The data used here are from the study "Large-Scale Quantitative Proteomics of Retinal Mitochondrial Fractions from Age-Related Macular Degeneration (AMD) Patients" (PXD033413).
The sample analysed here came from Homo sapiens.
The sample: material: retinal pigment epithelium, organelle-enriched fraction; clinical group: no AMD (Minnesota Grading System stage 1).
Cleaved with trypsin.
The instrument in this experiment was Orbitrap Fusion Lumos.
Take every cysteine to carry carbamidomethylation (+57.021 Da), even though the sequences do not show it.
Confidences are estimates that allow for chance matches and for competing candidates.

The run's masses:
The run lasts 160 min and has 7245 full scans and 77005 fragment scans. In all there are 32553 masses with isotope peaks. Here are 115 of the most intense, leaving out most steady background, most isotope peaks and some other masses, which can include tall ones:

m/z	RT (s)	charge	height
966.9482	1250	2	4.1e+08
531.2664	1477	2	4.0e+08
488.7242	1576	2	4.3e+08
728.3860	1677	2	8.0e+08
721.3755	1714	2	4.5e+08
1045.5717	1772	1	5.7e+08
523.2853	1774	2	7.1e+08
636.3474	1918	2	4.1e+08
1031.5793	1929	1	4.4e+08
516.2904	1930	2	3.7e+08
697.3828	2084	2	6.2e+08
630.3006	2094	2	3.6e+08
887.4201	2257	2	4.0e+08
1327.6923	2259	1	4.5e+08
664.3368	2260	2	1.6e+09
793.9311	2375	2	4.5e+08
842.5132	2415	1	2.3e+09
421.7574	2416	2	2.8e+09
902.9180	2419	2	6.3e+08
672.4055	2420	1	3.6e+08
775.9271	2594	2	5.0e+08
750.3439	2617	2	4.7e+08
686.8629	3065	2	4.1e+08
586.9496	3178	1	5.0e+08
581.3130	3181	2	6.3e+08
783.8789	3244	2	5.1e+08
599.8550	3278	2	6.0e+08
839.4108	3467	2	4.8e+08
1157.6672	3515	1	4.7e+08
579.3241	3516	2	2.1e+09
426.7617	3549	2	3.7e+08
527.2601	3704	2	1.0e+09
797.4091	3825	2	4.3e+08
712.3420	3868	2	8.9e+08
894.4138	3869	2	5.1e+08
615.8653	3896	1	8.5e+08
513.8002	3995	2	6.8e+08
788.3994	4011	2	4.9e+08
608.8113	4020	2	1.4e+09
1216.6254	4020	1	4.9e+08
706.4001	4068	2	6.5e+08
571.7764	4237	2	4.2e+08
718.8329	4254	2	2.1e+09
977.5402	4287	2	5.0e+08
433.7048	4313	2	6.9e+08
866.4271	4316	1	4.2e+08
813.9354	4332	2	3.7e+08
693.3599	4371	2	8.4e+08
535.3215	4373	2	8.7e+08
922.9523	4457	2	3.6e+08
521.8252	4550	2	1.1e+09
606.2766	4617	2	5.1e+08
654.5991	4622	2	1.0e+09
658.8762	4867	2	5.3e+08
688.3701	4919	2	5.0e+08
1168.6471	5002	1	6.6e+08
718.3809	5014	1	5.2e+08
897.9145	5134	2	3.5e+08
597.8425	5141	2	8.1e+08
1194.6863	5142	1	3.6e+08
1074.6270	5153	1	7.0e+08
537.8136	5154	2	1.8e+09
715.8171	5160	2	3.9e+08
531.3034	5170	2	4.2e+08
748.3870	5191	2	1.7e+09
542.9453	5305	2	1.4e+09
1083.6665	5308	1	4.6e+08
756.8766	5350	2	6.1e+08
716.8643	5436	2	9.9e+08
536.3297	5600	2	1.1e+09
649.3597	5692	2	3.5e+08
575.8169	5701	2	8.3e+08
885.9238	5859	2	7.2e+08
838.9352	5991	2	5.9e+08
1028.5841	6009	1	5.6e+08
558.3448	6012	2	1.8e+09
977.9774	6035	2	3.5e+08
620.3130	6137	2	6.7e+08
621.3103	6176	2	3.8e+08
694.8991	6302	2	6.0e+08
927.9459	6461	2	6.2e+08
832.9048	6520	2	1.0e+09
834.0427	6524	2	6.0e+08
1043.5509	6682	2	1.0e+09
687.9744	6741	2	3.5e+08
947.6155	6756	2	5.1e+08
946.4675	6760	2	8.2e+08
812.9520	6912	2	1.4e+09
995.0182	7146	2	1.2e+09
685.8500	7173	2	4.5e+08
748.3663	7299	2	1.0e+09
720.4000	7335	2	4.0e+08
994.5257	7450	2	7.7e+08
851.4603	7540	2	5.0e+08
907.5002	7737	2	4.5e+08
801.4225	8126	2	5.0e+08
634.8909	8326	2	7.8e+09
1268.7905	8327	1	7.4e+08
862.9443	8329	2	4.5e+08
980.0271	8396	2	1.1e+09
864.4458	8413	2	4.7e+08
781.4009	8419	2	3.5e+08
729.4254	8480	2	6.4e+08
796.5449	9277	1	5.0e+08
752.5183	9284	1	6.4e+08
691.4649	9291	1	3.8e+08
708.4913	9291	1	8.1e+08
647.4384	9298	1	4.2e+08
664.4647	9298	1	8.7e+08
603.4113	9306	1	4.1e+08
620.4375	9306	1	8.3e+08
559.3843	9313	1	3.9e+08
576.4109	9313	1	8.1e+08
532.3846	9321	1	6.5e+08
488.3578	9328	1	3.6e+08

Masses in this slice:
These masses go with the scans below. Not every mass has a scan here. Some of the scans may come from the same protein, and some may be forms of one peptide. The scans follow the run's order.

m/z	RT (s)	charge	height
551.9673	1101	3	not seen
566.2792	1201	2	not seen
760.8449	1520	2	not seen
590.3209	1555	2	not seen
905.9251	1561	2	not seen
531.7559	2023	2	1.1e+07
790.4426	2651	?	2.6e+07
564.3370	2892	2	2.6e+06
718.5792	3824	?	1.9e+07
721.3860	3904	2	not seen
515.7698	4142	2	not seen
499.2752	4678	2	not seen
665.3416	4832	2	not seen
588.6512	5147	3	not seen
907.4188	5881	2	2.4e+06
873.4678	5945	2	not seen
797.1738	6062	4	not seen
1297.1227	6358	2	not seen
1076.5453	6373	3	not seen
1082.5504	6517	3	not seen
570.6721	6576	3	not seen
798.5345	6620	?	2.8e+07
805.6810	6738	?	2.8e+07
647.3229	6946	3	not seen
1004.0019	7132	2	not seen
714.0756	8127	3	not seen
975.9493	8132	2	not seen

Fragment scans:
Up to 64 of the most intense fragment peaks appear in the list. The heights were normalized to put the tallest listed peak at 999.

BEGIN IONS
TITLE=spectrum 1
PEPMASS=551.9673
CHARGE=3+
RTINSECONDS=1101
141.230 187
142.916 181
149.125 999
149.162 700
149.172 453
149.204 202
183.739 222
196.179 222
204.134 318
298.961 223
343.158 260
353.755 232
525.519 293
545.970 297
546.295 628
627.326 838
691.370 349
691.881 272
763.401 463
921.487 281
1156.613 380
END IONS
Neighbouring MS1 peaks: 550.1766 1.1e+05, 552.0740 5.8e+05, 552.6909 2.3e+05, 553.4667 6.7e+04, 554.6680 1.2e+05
Ion assignments: 204.134 y2, 545.970 prec-H2O^3, 546.295 prec-NH3^3, 627.326 y11^2, 691.370 y12^2, 763.401 y14^2
Candidates: {"KSGKPPLQNNEKEGK": 0.90}

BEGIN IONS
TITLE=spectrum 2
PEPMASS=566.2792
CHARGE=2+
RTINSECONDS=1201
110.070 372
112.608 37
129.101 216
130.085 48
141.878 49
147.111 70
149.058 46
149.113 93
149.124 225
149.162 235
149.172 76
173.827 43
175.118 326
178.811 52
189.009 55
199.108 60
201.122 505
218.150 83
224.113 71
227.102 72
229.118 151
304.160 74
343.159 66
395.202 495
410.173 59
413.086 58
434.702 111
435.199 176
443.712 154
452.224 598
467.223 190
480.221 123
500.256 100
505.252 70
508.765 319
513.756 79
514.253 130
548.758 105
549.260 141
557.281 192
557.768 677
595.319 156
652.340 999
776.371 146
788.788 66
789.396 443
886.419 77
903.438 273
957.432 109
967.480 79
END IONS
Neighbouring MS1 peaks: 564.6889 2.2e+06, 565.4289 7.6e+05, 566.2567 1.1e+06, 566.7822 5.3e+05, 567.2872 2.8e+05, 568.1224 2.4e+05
Ion assignments: 110.070 imm. H, 175.118 y1, 201.122 a2, 229.118 b2, 304.160 y2, 343.159 b3, 395.202 y6^2, 443.712 y7-NH3^2, 452.224 y7^2, 467.223 y3, 480.221 b4, 500.256 y8-NH3^2, 508.765 y8^2, 557.768 prec-NH3^2, 595.319 y4, 652.340 y5, 789.396 y6, 886.419 y7-NH3, 903.438 y7, 957.432 b8
Candidates: {"DLNHGKYER": 0.99}

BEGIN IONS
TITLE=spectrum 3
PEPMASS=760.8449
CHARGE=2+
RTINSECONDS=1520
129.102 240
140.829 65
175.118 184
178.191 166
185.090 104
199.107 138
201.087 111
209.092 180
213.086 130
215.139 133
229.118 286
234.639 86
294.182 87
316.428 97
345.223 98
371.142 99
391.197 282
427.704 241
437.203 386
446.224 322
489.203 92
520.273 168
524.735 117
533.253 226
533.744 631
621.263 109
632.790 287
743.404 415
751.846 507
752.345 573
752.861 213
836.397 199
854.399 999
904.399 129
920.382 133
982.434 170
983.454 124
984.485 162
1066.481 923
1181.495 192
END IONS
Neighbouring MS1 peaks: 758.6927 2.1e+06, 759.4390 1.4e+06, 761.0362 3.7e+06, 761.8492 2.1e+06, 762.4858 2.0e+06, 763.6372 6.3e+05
Ion assignments: 129.102 y1-H2O, 185.090 PS internal, 199.107 a2, 209.092 b2-H2O, 213.086 DP internal, 229.118 LD internal, 427.704 y8^2, 437.203 b4-H2O, 446.224 y4, 524.735 y10-H2O^2, 533.253 y5, 533.744 y10^2, 621.263 PDPSHS internal, 751.846 prec-H2O^2, 752.345 prec-H2O^2 13C, 836.397 y8-H2O, 854.399 y8, 1066.481 y10, 1181.495 y11
Candidates: {"EPLDPDPSHSPSDK": 0.90}

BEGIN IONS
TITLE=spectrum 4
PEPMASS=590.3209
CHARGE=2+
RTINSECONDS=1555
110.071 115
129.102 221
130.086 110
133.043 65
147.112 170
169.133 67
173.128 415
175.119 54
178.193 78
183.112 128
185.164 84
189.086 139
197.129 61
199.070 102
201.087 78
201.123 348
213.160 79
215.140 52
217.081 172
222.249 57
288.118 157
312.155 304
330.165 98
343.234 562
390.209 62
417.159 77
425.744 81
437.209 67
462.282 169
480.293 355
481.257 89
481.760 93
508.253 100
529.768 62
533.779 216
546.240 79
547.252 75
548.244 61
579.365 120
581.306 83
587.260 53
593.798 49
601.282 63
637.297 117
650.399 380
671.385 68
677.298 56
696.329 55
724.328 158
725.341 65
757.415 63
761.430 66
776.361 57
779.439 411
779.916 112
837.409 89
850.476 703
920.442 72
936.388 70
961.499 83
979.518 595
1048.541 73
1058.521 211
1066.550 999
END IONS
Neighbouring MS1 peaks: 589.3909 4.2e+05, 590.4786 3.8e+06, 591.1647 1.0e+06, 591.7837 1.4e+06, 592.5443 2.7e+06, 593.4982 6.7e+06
Ion assignments: 110.071 imm. H, 129.102 y1-H2O, 130.086 y1-NH3, 147.112 y1, 169.133 PV-CO internal, 173.128 a2, 183.112 b2-H2O, 189.086 SE-CO internal, 197.129 PV internal, 199.070 SE-H2O internal, 201.087 EA internal, 201.123 b2, 217.081 SE internal, 288.118 SEA internal, 312.155 b3-H2O, 330.165 b3, 343.234 y3, 417.159 SEAE internal, 425.744 y8^2, 462.282 y4-H2O, 480.293 y4, 481.257 y9-H2O^2, 481.760 y9-H2O^2 13C, 533.779 y10^2, 579.365 y5, 601.282 b6, 650.399 y6, 761.430 y7-H2O, 779.439 y7, 837.409 b8, 850.476 y8, 979.518 y9, 1048.541 y10-H2O, 1066.550 y10
Candidates: {"ISEAEAVHPVK": 0.99}

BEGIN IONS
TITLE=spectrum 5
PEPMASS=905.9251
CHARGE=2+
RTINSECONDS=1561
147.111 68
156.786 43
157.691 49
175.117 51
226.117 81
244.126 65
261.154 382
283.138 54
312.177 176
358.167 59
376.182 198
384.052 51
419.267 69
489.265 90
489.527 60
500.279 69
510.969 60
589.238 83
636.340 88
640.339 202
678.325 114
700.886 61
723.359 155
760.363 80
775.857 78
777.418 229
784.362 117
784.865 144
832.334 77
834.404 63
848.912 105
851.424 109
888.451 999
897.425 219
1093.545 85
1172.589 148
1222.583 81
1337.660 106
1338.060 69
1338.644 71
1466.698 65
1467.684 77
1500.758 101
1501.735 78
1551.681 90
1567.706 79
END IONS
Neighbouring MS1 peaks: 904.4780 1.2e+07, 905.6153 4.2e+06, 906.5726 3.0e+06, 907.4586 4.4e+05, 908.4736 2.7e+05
Ion assignments: 147.111 y1, 226.117 b2-H2O, 244.126 b2, 261.154 y3, 358.167 y4-H2O, 376.182 y4, 489.265 y5, 589.238 b5, 636.340 y6, 723.359 y7, 775.857 b13^2, 784.362 y14^2, 784.865 y14^2 13C, 832.334 b7, 834.404 y8-NH3, 851.424 y8, 897.425 prec-NH3^2, 1093.545 y10, 1222.583 y11, 1466.698 y13, 1567.706 y14
Candidates: {"DKTEDENKQSFLDGGK": 0.99}

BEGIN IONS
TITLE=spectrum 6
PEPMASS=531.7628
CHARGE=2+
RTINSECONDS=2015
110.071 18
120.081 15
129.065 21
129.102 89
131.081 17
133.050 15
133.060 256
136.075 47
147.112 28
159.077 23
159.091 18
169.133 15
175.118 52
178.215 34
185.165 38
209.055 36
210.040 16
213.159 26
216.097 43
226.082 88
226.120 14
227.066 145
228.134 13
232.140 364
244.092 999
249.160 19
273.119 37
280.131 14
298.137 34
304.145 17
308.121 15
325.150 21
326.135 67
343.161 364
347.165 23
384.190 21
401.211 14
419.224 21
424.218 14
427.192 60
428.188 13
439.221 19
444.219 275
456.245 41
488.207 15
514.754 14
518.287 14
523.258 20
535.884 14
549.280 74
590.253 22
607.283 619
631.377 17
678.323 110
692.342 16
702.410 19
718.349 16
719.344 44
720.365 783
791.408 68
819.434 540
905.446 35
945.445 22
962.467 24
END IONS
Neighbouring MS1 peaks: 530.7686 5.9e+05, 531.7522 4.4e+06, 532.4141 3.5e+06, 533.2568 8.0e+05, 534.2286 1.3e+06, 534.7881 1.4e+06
Ion assignments: 136.075 imm. Y, 175.118 y1, 185.165 VI-CO internal, 213.159 VI internal, 216.097 a2, 226.082 b2-H2O, 227.066 b2-NH3, 228.134 QV internal, 232.140 y2, 244.092 b2, 304.145 y5^2, 325.150 b3-H2O, 326.135 b3-NH3, 343.161 b3, 347.165 y3, 427.192 y4-NH3, 439.221 b4-NH3, 444.219 y4, 456.245 b4, 590.253 y5-NH3, 607.283 y5, 720.365 y6, 819.434 y7
Candidates: {"DQVIYPDGR": 0.99}
Likely also present: TGNLETCLR, charge 2, m/z 532.26; its peaks: 159.077 b2, 273.119 b3, 549.280 y4, 678.323 y5, 791.408 y6, 905.446 y7, 962.467 y8

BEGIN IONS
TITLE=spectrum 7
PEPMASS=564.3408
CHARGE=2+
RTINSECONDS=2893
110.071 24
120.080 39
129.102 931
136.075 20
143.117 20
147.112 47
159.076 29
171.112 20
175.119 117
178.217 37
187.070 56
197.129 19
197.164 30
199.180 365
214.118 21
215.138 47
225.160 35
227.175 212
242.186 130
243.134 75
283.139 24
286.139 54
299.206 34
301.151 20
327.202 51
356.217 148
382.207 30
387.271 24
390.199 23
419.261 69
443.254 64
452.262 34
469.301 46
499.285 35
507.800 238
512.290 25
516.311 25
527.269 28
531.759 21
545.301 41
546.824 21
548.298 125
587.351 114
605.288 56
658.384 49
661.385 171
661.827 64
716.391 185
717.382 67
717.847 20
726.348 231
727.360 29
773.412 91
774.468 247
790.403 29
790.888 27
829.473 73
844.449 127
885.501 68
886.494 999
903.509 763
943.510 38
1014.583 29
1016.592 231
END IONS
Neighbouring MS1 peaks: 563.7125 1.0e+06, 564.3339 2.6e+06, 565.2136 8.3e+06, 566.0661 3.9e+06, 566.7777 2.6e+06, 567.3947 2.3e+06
Ion assignments: 175.119 y1, 225.160 b2-NH3, 242.186 b2, 299.206 b3, 387.271 y3, 499.285 y4-NH3, 507.800 y9^2, 516.311 y4, 587.351 y5, 716.391 y6, 829.473 y7, 886.494 y8, 1014.583 y9
Candidates: {"LKGLEAEVLR": 0.99}

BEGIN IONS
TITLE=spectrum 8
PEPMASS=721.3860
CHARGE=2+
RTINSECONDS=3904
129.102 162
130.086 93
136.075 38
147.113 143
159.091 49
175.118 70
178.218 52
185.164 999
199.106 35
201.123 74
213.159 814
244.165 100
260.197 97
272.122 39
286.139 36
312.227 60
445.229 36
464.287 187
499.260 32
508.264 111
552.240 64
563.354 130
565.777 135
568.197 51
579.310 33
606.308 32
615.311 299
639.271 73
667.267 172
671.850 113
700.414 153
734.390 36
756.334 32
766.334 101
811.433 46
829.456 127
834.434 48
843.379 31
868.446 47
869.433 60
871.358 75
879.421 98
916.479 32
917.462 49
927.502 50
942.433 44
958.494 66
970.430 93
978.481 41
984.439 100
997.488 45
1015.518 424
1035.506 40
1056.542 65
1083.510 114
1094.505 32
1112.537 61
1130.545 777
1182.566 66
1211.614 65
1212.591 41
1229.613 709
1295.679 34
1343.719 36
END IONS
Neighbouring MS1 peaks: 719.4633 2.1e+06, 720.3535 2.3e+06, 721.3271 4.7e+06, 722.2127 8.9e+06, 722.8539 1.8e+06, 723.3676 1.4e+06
Ion assignments: 129.102 y1-H2O, 130.086 y1-NH3, 147.113 y1, 185.164 a2, 213.159 b2, 260.197 y2, 272.122 VDG internal, 312.227 b3, 464.287 y4, 499.260 y9-H2O^2, 508.264 y9^2, 563.354 y5, 565.777 y10^2, 606.308 y11-H2O^2, 615.311 y11^2, 671.850 y12^2, 700.414 y6, 829.456 y7, 879.421 b8, 958.494 y8, 978.481 b9, 1015.518 y9, 1035.506 b10, 1112.537 y10-H2O, 1130.545 y10, 1182.566 b11, 1211.614 y11-H2O, 1212.591 y11-NH3, 1229.613 y11
Candidates: {"VLVDGEEHVGFLK": 0.99}

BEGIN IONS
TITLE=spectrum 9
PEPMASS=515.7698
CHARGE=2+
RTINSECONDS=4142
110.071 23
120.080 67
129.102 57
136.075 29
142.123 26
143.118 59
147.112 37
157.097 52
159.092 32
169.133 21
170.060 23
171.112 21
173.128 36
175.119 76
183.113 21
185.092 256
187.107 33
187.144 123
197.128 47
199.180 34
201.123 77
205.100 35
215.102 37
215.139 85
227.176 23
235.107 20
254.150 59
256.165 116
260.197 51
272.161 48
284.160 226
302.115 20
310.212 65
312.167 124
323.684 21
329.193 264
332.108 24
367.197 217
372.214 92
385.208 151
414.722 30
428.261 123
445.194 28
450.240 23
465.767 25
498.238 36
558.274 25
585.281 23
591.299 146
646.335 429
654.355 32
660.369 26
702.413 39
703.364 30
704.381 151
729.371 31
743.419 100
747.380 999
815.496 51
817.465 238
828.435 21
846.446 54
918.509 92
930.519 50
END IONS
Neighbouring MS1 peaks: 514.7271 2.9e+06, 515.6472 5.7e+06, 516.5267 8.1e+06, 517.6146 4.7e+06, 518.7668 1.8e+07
Ion assignments: 143.118 AV-CO internal, 157.097 a2, 169.133 VP-CO internal, 171.112 AV internal, 173.128 VT-CO internal, 175.119 y1, 183.113 VT-H2O internal, 185.092 b2, 187.107 SV internal, 197.128 VP internal, 201.123 VT internal, 254.150 VPG internal, 256.165 a3, 272.161 AVT internal, 284.160 b3, 312.167 y3-NH3, 329.193 y3, 367.197 b4-H2O, 385.208 b4, 414.722 y8-H2O^2, 428.261 y4, 450.240 y9-H2O^2, 498.238 b5-H2O, 646.335 y6, 729.371 y7-H2O, 747.380 y7, 828.435 y8-H2O, 846.446 y8
Candidates: {"[+42.0106]-AAVTMSVPGR": 0.99}

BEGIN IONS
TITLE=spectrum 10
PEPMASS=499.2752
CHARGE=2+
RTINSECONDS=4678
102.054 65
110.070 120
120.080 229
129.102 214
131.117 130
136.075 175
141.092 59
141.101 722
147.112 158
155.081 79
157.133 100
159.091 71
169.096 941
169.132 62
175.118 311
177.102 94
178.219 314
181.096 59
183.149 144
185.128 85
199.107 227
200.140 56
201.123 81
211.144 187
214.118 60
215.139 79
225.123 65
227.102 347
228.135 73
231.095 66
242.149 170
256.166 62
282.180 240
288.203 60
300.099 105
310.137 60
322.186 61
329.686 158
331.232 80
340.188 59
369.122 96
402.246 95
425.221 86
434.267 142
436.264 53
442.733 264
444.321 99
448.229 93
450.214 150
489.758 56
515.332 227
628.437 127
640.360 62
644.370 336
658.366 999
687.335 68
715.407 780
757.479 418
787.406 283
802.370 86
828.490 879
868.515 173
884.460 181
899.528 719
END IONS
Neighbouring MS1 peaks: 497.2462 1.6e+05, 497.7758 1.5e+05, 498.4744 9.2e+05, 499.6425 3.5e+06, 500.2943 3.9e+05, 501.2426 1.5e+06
Ion assignments: 102.054 imm. E, 159.091 imm. W, 175.118 y1, 183.149 a2, 211.144 b2, 329.686 y5^2, 340.188 b3, 442.733 y7^2, 448.229 y3, 640.360 y5-H2O, 658.366 y5, 787.406 y6, 884.460 y7
Candidates: {"LPEPLSWR": 0.95}

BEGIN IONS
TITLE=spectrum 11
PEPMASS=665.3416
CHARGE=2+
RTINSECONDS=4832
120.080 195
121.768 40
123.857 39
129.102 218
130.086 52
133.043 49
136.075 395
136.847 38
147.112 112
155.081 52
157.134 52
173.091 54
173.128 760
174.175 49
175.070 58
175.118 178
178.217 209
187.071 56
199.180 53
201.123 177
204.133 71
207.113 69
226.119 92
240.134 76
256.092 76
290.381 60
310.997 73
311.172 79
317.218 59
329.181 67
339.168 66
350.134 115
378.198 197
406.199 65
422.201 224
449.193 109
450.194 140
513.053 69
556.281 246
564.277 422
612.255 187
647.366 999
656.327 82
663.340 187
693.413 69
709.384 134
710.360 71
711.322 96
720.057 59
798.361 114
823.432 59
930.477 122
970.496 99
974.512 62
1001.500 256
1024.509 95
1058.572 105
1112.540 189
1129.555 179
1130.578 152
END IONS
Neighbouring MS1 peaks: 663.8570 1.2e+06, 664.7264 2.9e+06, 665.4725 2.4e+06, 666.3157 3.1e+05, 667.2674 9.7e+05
Ion assignments: 129.102 y1-H2O, 130.086 y1-NH3, 147.112 y1, 173.128 a2, 201.123 b2, 311.172 b3-H2O, 329.181 b3, 339.168 AD[-18.0106]GL internal, 378.198 y4, 556.281 y11-H2O^2, 564.277 y5, 663.340 y6, 1001.500 y10, 1112.540 y11-NH3, 1129.555 y11
Candidates: {"SIQAD[-18.0106]GLVWGSSK": 0.85}

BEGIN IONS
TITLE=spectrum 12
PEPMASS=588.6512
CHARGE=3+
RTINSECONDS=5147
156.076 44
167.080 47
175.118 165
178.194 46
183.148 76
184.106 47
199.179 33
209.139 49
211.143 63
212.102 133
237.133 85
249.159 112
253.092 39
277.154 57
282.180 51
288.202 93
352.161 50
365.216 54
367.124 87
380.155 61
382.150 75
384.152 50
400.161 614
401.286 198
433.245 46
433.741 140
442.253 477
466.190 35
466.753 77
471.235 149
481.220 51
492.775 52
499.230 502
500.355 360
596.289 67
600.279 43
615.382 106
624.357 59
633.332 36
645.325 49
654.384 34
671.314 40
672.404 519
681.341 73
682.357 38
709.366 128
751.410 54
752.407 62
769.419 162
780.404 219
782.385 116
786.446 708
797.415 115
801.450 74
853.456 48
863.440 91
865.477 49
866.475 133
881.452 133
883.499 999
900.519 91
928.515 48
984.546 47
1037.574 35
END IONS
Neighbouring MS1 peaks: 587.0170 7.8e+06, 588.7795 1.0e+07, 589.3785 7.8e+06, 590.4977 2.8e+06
Ion assignments: 175.118 y1, 183.148 PL-CO internal, 184.106 PN-CO internal, 209.139 HV-CO internal, 211.143 PL internal, 212.102 PN internal, 237.133 HV internal, 253.092 DH internal, 282.180 PLA internal, 288.202 y2, 352.161 DHV internal, 382.150 b3-H2O, 384.152 PNGD internal, 400.161 b3, 401.286 y3, 433.245 y8-H2O^2, 433.741 y8-NH3^2, 442.253 y8^2, 471.235 a4, 481.220 b4-H2O, 492.775 y9^2, 499.230 b4, 500.355 y4, 615.382 y5, 624.357 y12-H2O^2, 672.404 y6, 709.366 b6, 752.407 a7, 769.419 y7-NH3, 780.404 b7, 786.446 y7, 853.456 a8, 863.440 b8-H2O, 866.475 y8-NH3, 881.452 b8, 883.499 y8, 984.546 y9, 1037.574 y10-H2O
Candidates: {"FDHVPLATPNGDVLIR": 0.99}

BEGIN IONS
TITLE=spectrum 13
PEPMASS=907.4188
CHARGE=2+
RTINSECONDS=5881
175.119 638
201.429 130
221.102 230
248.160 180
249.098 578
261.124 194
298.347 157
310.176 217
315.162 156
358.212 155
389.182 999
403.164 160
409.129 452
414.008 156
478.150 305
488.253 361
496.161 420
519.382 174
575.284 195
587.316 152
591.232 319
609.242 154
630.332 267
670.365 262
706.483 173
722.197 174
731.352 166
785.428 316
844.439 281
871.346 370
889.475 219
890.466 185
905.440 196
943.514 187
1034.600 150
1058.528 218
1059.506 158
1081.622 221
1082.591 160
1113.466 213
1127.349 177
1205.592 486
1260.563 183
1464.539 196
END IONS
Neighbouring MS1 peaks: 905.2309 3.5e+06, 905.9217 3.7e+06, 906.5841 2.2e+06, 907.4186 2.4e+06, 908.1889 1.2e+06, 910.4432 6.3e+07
Ion assignments: 221.102 a2, 248.160 y2, 249.098 b2, 358.212 y3-H2O, 409.129 b3, 478.150 b4-H2O, 496.161 b4, 591.232 b5-H2O, 609.242 b5, 844.439 y7, 871.346 b7, 943.514 y8, 1058.528 y9, 1205.592 y10
Candidates: {"[-17.0265]-QHCSLFDVSHMLQTK": 0.99}

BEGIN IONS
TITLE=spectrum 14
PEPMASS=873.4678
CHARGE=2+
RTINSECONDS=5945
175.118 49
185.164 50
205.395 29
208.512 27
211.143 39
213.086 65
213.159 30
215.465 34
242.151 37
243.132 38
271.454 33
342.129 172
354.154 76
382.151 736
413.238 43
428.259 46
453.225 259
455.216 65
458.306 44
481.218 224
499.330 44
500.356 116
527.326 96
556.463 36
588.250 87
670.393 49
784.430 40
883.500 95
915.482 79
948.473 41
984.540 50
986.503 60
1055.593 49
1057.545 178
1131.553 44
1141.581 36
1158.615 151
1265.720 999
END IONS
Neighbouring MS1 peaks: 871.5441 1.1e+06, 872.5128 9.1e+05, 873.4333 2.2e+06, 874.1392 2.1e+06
Compared with scan 12, the neutral mass is about 18.01 Da lighter. The peaks in common include that scan's y1, y4, y8 and y9. Moved by the same mass: that scan's b3 to 382.151, b4 to 481.218.
Ion assignments: 175.118 y1, 185.164 VL-CO internal, 211.143 PL internal, 213.159 VL internal, 354.154 a3, 382.151 b3, 453.225 a4, 481.218 b4, 500.356 y4, 883.500 y8, 984.540 y9, 1055.593 y10, 1131.553 b11, 1265.720 y12
Candidates: {"FD[-18.0106]HVPLATPNGDVLIR": 0.85}

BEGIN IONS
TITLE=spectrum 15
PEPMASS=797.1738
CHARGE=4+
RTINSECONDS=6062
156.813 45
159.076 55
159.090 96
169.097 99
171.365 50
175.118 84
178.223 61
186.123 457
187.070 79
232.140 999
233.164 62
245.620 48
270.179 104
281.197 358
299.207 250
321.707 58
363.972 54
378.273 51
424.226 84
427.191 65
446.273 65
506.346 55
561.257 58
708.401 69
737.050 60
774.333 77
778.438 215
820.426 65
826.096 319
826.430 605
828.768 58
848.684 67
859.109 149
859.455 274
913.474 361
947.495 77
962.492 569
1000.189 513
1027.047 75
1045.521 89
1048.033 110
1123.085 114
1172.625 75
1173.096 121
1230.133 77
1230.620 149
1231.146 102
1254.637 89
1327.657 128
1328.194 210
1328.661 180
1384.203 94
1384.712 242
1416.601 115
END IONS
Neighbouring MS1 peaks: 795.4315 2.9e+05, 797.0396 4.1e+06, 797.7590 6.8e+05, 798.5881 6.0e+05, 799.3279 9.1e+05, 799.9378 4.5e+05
Ion assignments: 159.076 GT internal, 169.097 b2-NH3, 175.118 y1, 186.123 b2, 232.140 y2, 281.197 b3-H2O, 299.207 b3, 427.191 y4-NH3, 446.273 b4, 708.401 b6, 826.096 y21^3, 826.430 y21^3 13C, 859.109 y22^3, 913.474 y23^3, 947.495 y8, 962.492 y24^3, 1000.189 y25^3, 1048.033 y18^2, 1230.133 y21-NH3^2
Candidates: {"GKLFYVPQRPYMTLGTLRDQVIYPDGR isolated at M+2": 0.90}

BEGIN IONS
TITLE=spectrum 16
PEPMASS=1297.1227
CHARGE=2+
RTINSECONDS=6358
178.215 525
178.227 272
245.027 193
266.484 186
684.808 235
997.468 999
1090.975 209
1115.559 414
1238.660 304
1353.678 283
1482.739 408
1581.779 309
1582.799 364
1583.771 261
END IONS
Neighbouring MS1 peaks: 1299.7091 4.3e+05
Ion assignments: 997.468 y8, 1115.559 y19^2, 1238.660 y10, 1353.678 y11, 1482.739 y12, 1581.779 y13
Candidates: {"TFDPTTSYVVEDLKPNTEYAFR": 0.90}

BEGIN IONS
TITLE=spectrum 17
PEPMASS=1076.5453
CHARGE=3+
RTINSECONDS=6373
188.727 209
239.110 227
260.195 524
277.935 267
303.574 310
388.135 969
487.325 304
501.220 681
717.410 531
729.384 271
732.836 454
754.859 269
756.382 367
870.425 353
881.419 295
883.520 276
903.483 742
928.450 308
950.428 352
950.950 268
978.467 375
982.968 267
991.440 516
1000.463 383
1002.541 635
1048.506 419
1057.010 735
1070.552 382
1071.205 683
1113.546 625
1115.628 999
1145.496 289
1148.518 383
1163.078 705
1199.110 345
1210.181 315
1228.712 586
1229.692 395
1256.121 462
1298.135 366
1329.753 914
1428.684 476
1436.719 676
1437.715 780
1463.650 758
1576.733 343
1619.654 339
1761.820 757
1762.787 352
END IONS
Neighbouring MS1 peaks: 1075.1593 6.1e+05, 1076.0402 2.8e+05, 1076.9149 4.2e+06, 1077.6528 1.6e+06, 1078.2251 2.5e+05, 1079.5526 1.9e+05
Ion assignments: 260.195 y2, 487.325 y4, 717.410 y6, 756.382 b7, 870.425 b8, 881.419 b16^2, 903.483 y8, 1000.463 b18^2, 1002.541 y9, 1048.506 b19-NH3^2, 1057.010 b19^2, 1070.552 prec-H2O^3, 1113.546 b20^2, 1115.628 y10, 1148.518 b10, 1163.078 b21^2, 1228.712 y11, 1256.121 b23^2, 1298.135 b24-NH3^2, 1329.753 y12, 1463.650 b13, 1576.733 b14, 1761.820 b16
Candidates: {"TAVID[-18.0106]HHNYDISDLGQHTLIVADTENLLK": 0.55, "T[-18.0106]AVIDHHNYDISDLGQHTLIVADTENLLK": 0.25, "TAVIDHHNYD[-18.0106]ISDLGQHTLIVADTENLLK": 0.05}
The site of the modification is ambiguous.

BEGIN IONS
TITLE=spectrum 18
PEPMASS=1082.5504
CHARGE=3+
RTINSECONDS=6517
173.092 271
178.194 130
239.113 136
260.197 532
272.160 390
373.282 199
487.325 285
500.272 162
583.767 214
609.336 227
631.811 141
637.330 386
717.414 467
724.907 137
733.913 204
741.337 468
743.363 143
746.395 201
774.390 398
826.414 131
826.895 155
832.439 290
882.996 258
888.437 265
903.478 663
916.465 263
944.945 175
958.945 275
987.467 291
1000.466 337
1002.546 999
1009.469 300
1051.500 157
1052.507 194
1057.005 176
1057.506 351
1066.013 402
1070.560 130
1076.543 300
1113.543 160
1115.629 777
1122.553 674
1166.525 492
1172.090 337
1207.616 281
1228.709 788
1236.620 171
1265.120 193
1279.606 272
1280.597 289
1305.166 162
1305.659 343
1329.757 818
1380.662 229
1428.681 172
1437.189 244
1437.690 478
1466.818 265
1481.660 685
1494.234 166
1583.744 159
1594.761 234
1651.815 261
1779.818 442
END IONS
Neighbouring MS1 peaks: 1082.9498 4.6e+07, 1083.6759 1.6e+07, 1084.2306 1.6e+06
Ion assignments: 173.092 b2, 239.113 HT internal, 260.197 y2, 272.160 b3, 373.282 y3, 487.325 y4, 500.272 b5, 583.767 b10^2, 609.336 a6, 637.330 b6, 717.414 y6, 724.907 y13-H2O^2, 733.913 y13^2, 741.337 b13^2, 746.395 a7, 774.390 b7, 832.439 y7, 882.996 y16^2, 888.437 b8, 903.478 y8, 958.945 b17^2, 1000.466 b18-H2O^2, 1002.546 y9, 1009.469 b18^2, 1051.500 b9, 1052.507 b9 13C, 1057.005 b19-H2O^2, 1057.506 b19-NH3^2, 1066.013 b19^2, 1076.543 prec-H2O^3, 1113.543 b20-H2O^2, 1115.629 y10, 1122.553 b20^2, 1166.525 b10, 1172.090 b21^2, 1207.616 b22^2, 1228.709 y11, 1236.620 y22^2, 1265.120 b23^2, 1279.606 b11, 1305.166 y23^2, 1305.659 y23^2 13C, 1329.757 y12, 1428.681 b26-NH3^2, 1437.189 b26^2, 1437.690 b26^2 13C, 1466.818 y13, 1481.660 b13, 1594.761 b14, 1779.818 b16
Candidates: {"TAVIDHHNYDISDLGQHTLIVADTENLLK": 0.99}

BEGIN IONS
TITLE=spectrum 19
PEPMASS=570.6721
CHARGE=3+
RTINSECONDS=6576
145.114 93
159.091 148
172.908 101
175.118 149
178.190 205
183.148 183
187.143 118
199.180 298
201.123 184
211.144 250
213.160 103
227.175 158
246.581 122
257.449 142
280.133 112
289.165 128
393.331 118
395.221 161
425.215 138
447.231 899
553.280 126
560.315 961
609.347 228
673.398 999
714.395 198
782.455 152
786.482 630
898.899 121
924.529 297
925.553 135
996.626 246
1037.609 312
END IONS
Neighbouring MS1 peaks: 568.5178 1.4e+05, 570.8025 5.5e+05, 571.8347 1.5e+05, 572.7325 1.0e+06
Ion assignments: 159.091 imm. W, 175.118 y1, 183.148 PL-CO internal, 199.180 LI-CO internal, 211.144 PL internal, 227.175 LI internal, 447.231 y4, 560.315 y5, 673.398 y6, 714.395 b6, 786.482 y7, 924.529 b8, 996.626 y9, 1037.609 b9
Candidates: {"LGKQWTPLIILANSR": 0.90}

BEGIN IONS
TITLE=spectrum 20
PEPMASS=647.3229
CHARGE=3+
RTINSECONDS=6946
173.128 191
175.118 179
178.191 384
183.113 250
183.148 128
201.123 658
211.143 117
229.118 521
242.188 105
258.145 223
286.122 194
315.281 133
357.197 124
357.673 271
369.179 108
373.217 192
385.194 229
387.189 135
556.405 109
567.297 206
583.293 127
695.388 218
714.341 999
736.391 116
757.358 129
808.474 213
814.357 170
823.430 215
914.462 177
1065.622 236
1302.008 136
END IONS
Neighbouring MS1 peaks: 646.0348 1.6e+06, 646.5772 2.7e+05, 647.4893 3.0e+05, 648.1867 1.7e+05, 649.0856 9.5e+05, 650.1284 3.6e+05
Ion assignments: 175.118 y1, 357.673 y6^2, 373.217 y3, 714.341 y6, 814.357 b9, 914.462 y8
Candidates: {"GGLGEEAAEVLSIPEDTPR": 0.90}

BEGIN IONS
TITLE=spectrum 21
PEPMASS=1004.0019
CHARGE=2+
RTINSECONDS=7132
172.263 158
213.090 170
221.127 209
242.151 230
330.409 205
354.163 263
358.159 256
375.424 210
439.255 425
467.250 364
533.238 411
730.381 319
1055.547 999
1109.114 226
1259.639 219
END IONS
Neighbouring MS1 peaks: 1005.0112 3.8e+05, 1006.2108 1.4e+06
Ion assignments: 213.090 a2, 242.151 LQ internal, 354.163 b3, 358.159 IED internal, 439.255 a4, 467.250 b4, 730.381 y6, 1055.547 y9, 1259.639 b11-H2O
Candidates: {"[-17.0265]-QELIEDLQPDINQNVQK": 0.90}

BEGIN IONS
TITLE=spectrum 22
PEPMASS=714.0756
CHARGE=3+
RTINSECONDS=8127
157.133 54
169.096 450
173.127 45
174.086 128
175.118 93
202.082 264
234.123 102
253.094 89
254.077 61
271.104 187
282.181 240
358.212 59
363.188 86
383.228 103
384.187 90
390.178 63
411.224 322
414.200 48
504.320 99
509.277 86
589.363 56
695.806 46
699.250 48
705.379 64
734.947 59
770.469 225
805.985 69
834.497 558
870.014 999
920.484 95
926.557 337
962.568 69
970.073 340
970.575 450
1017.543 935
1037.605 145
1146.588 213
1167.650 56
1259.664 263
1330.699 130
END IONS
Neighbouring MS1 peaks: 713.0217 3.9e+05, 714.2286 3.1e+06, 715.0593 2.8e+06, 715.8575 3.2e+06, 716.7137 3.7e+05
Ion assignments: 174.086 a2, 175.118 y1, 202.082 b2, 271.104 b3-H2O, 384.187 b4-H2O, 734.947 y11^2, 770.469 y12^2, 805.985 y13^2, 834.497 y14^2, 870.014 y15^2, 926.557 y16^2, 970.073 y17^2, 970.575 y17^2 13C
Candidates: {"NSSLAGAAFLLLCLLHKRR": 0.90}

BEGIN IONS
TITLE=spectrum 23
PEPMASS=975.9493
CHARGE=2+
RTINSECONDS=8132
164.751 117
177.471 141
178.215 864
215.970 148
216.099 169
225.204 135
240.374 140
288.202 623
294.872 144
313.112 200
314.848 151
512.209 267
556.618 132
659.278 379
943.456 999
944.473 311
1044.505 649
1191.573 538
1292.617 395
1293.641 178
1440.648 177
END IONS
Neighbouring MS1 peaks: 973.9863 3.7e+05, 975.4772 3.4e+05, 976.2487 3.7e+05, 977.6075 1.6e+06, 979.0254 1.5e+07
Ion assignments: 216.099 SQ internal, 288.202 y2, 512.209 b5, 659.278 b6, 943.456 y8, 1044.505 y9, 1191.573 y10, 1292.617 y11
Candidates: {"[-17.0265]-QASQNFTFTPEWGADLR": 0.90}

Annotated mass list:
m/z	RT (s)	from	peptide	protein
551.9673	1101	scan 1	KSGKPPLQNNEKEGK	ABCD3
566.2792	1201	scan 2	DLNHGKYER	ABCD3
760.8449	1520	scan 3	EPLDPDPSHSPSDK	TOR1AIP2
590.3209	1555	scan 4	ISEAEAVHPVK	MLYCD
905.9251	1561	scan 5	DKTEDENKQSFLDGGK	TOR1AIP2
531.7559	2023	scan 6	DQVIYPDGR	ABCD3
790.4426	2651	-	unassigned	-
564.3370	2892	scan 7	LKGLEAEVLR	MYH14
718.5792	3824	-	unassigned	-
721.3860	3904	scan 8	VLVDGEEHVGFLK	EMC7
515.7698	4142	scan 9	[+42.0106]-AAVTMSVPGR	MYH14
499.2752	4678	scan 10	LPEPLSWR	GPAM
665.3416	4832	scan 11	SIQAD[-18.0106]GLVWGSSK	EEF1B2
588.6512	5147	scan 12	FDHVPLATPNGDVLIR	ABCD3
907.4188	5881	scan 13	[-17.0265]-QHCSLFDVSHMLQTK	AMT
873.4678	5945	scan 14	FD[-18.0106]HVPLATPNGDVLIR	ABCD3
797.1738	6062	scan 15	GKLFYVPQRPYMTLGTLRDQVIYPDGR isolated at M+2	ABCD3
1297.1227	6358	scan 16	TFDPTTSYVVEDLKPNTEYAFR	PTPRS
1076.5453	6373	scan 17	TAVID[-18.0106]HHNYDISDLGQHTLIVADTENLLK (site uncertain)	DDOST
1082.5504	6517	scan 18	TAVIDHHNYDISDLGQHTLIVADTENLLK	DDOST
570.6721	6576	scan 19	LGKQWTPLIILANSR	DGKE
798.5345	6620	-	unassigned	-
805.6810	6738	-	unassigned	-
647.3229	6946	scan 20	GGLGEEAAEVLSIPEDTPR	PTPRS
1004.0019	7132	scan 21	[-17.0265]-QELIEDLQPDINQNVQK	HOOK1
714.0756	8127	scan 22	NSSLAGAAFLLLCLLHKRR	ABCD3
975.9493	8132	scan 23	[-17.0265]-QASQNFTFTPEWGADLR	NARS2

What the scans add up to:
- Scans 1, 2, 6, 12, 14, 15 and 22: 6 peptides of ATP-binding cassette sub-family D member 3 (ABCD3, P28288). These scans cover residues 12-30, 39-53, 400-408, 442-457 and 503-529 of its 659 residues.
- Scans 3 and 5: 2 peptides of Torsin-1A-interacting protein 2 (TOR1AIP2, Q8NFQ8). These scans cover residues 84-99 and 111-124 of its 470 residues.
- Scans 7 and 9: 2 peptides of Myosin-14 (MYH14, Q7Z406). These scans cover residues 2-11 and 1699-1708 of its 1995 residues.
- Scans 16 and 20: 2 peptides of Receptor-type tyrosine-protein phosphatase S (PTPRS, Q13332). These scans cover residues 572-593 and 911-929 of its 1948 residues.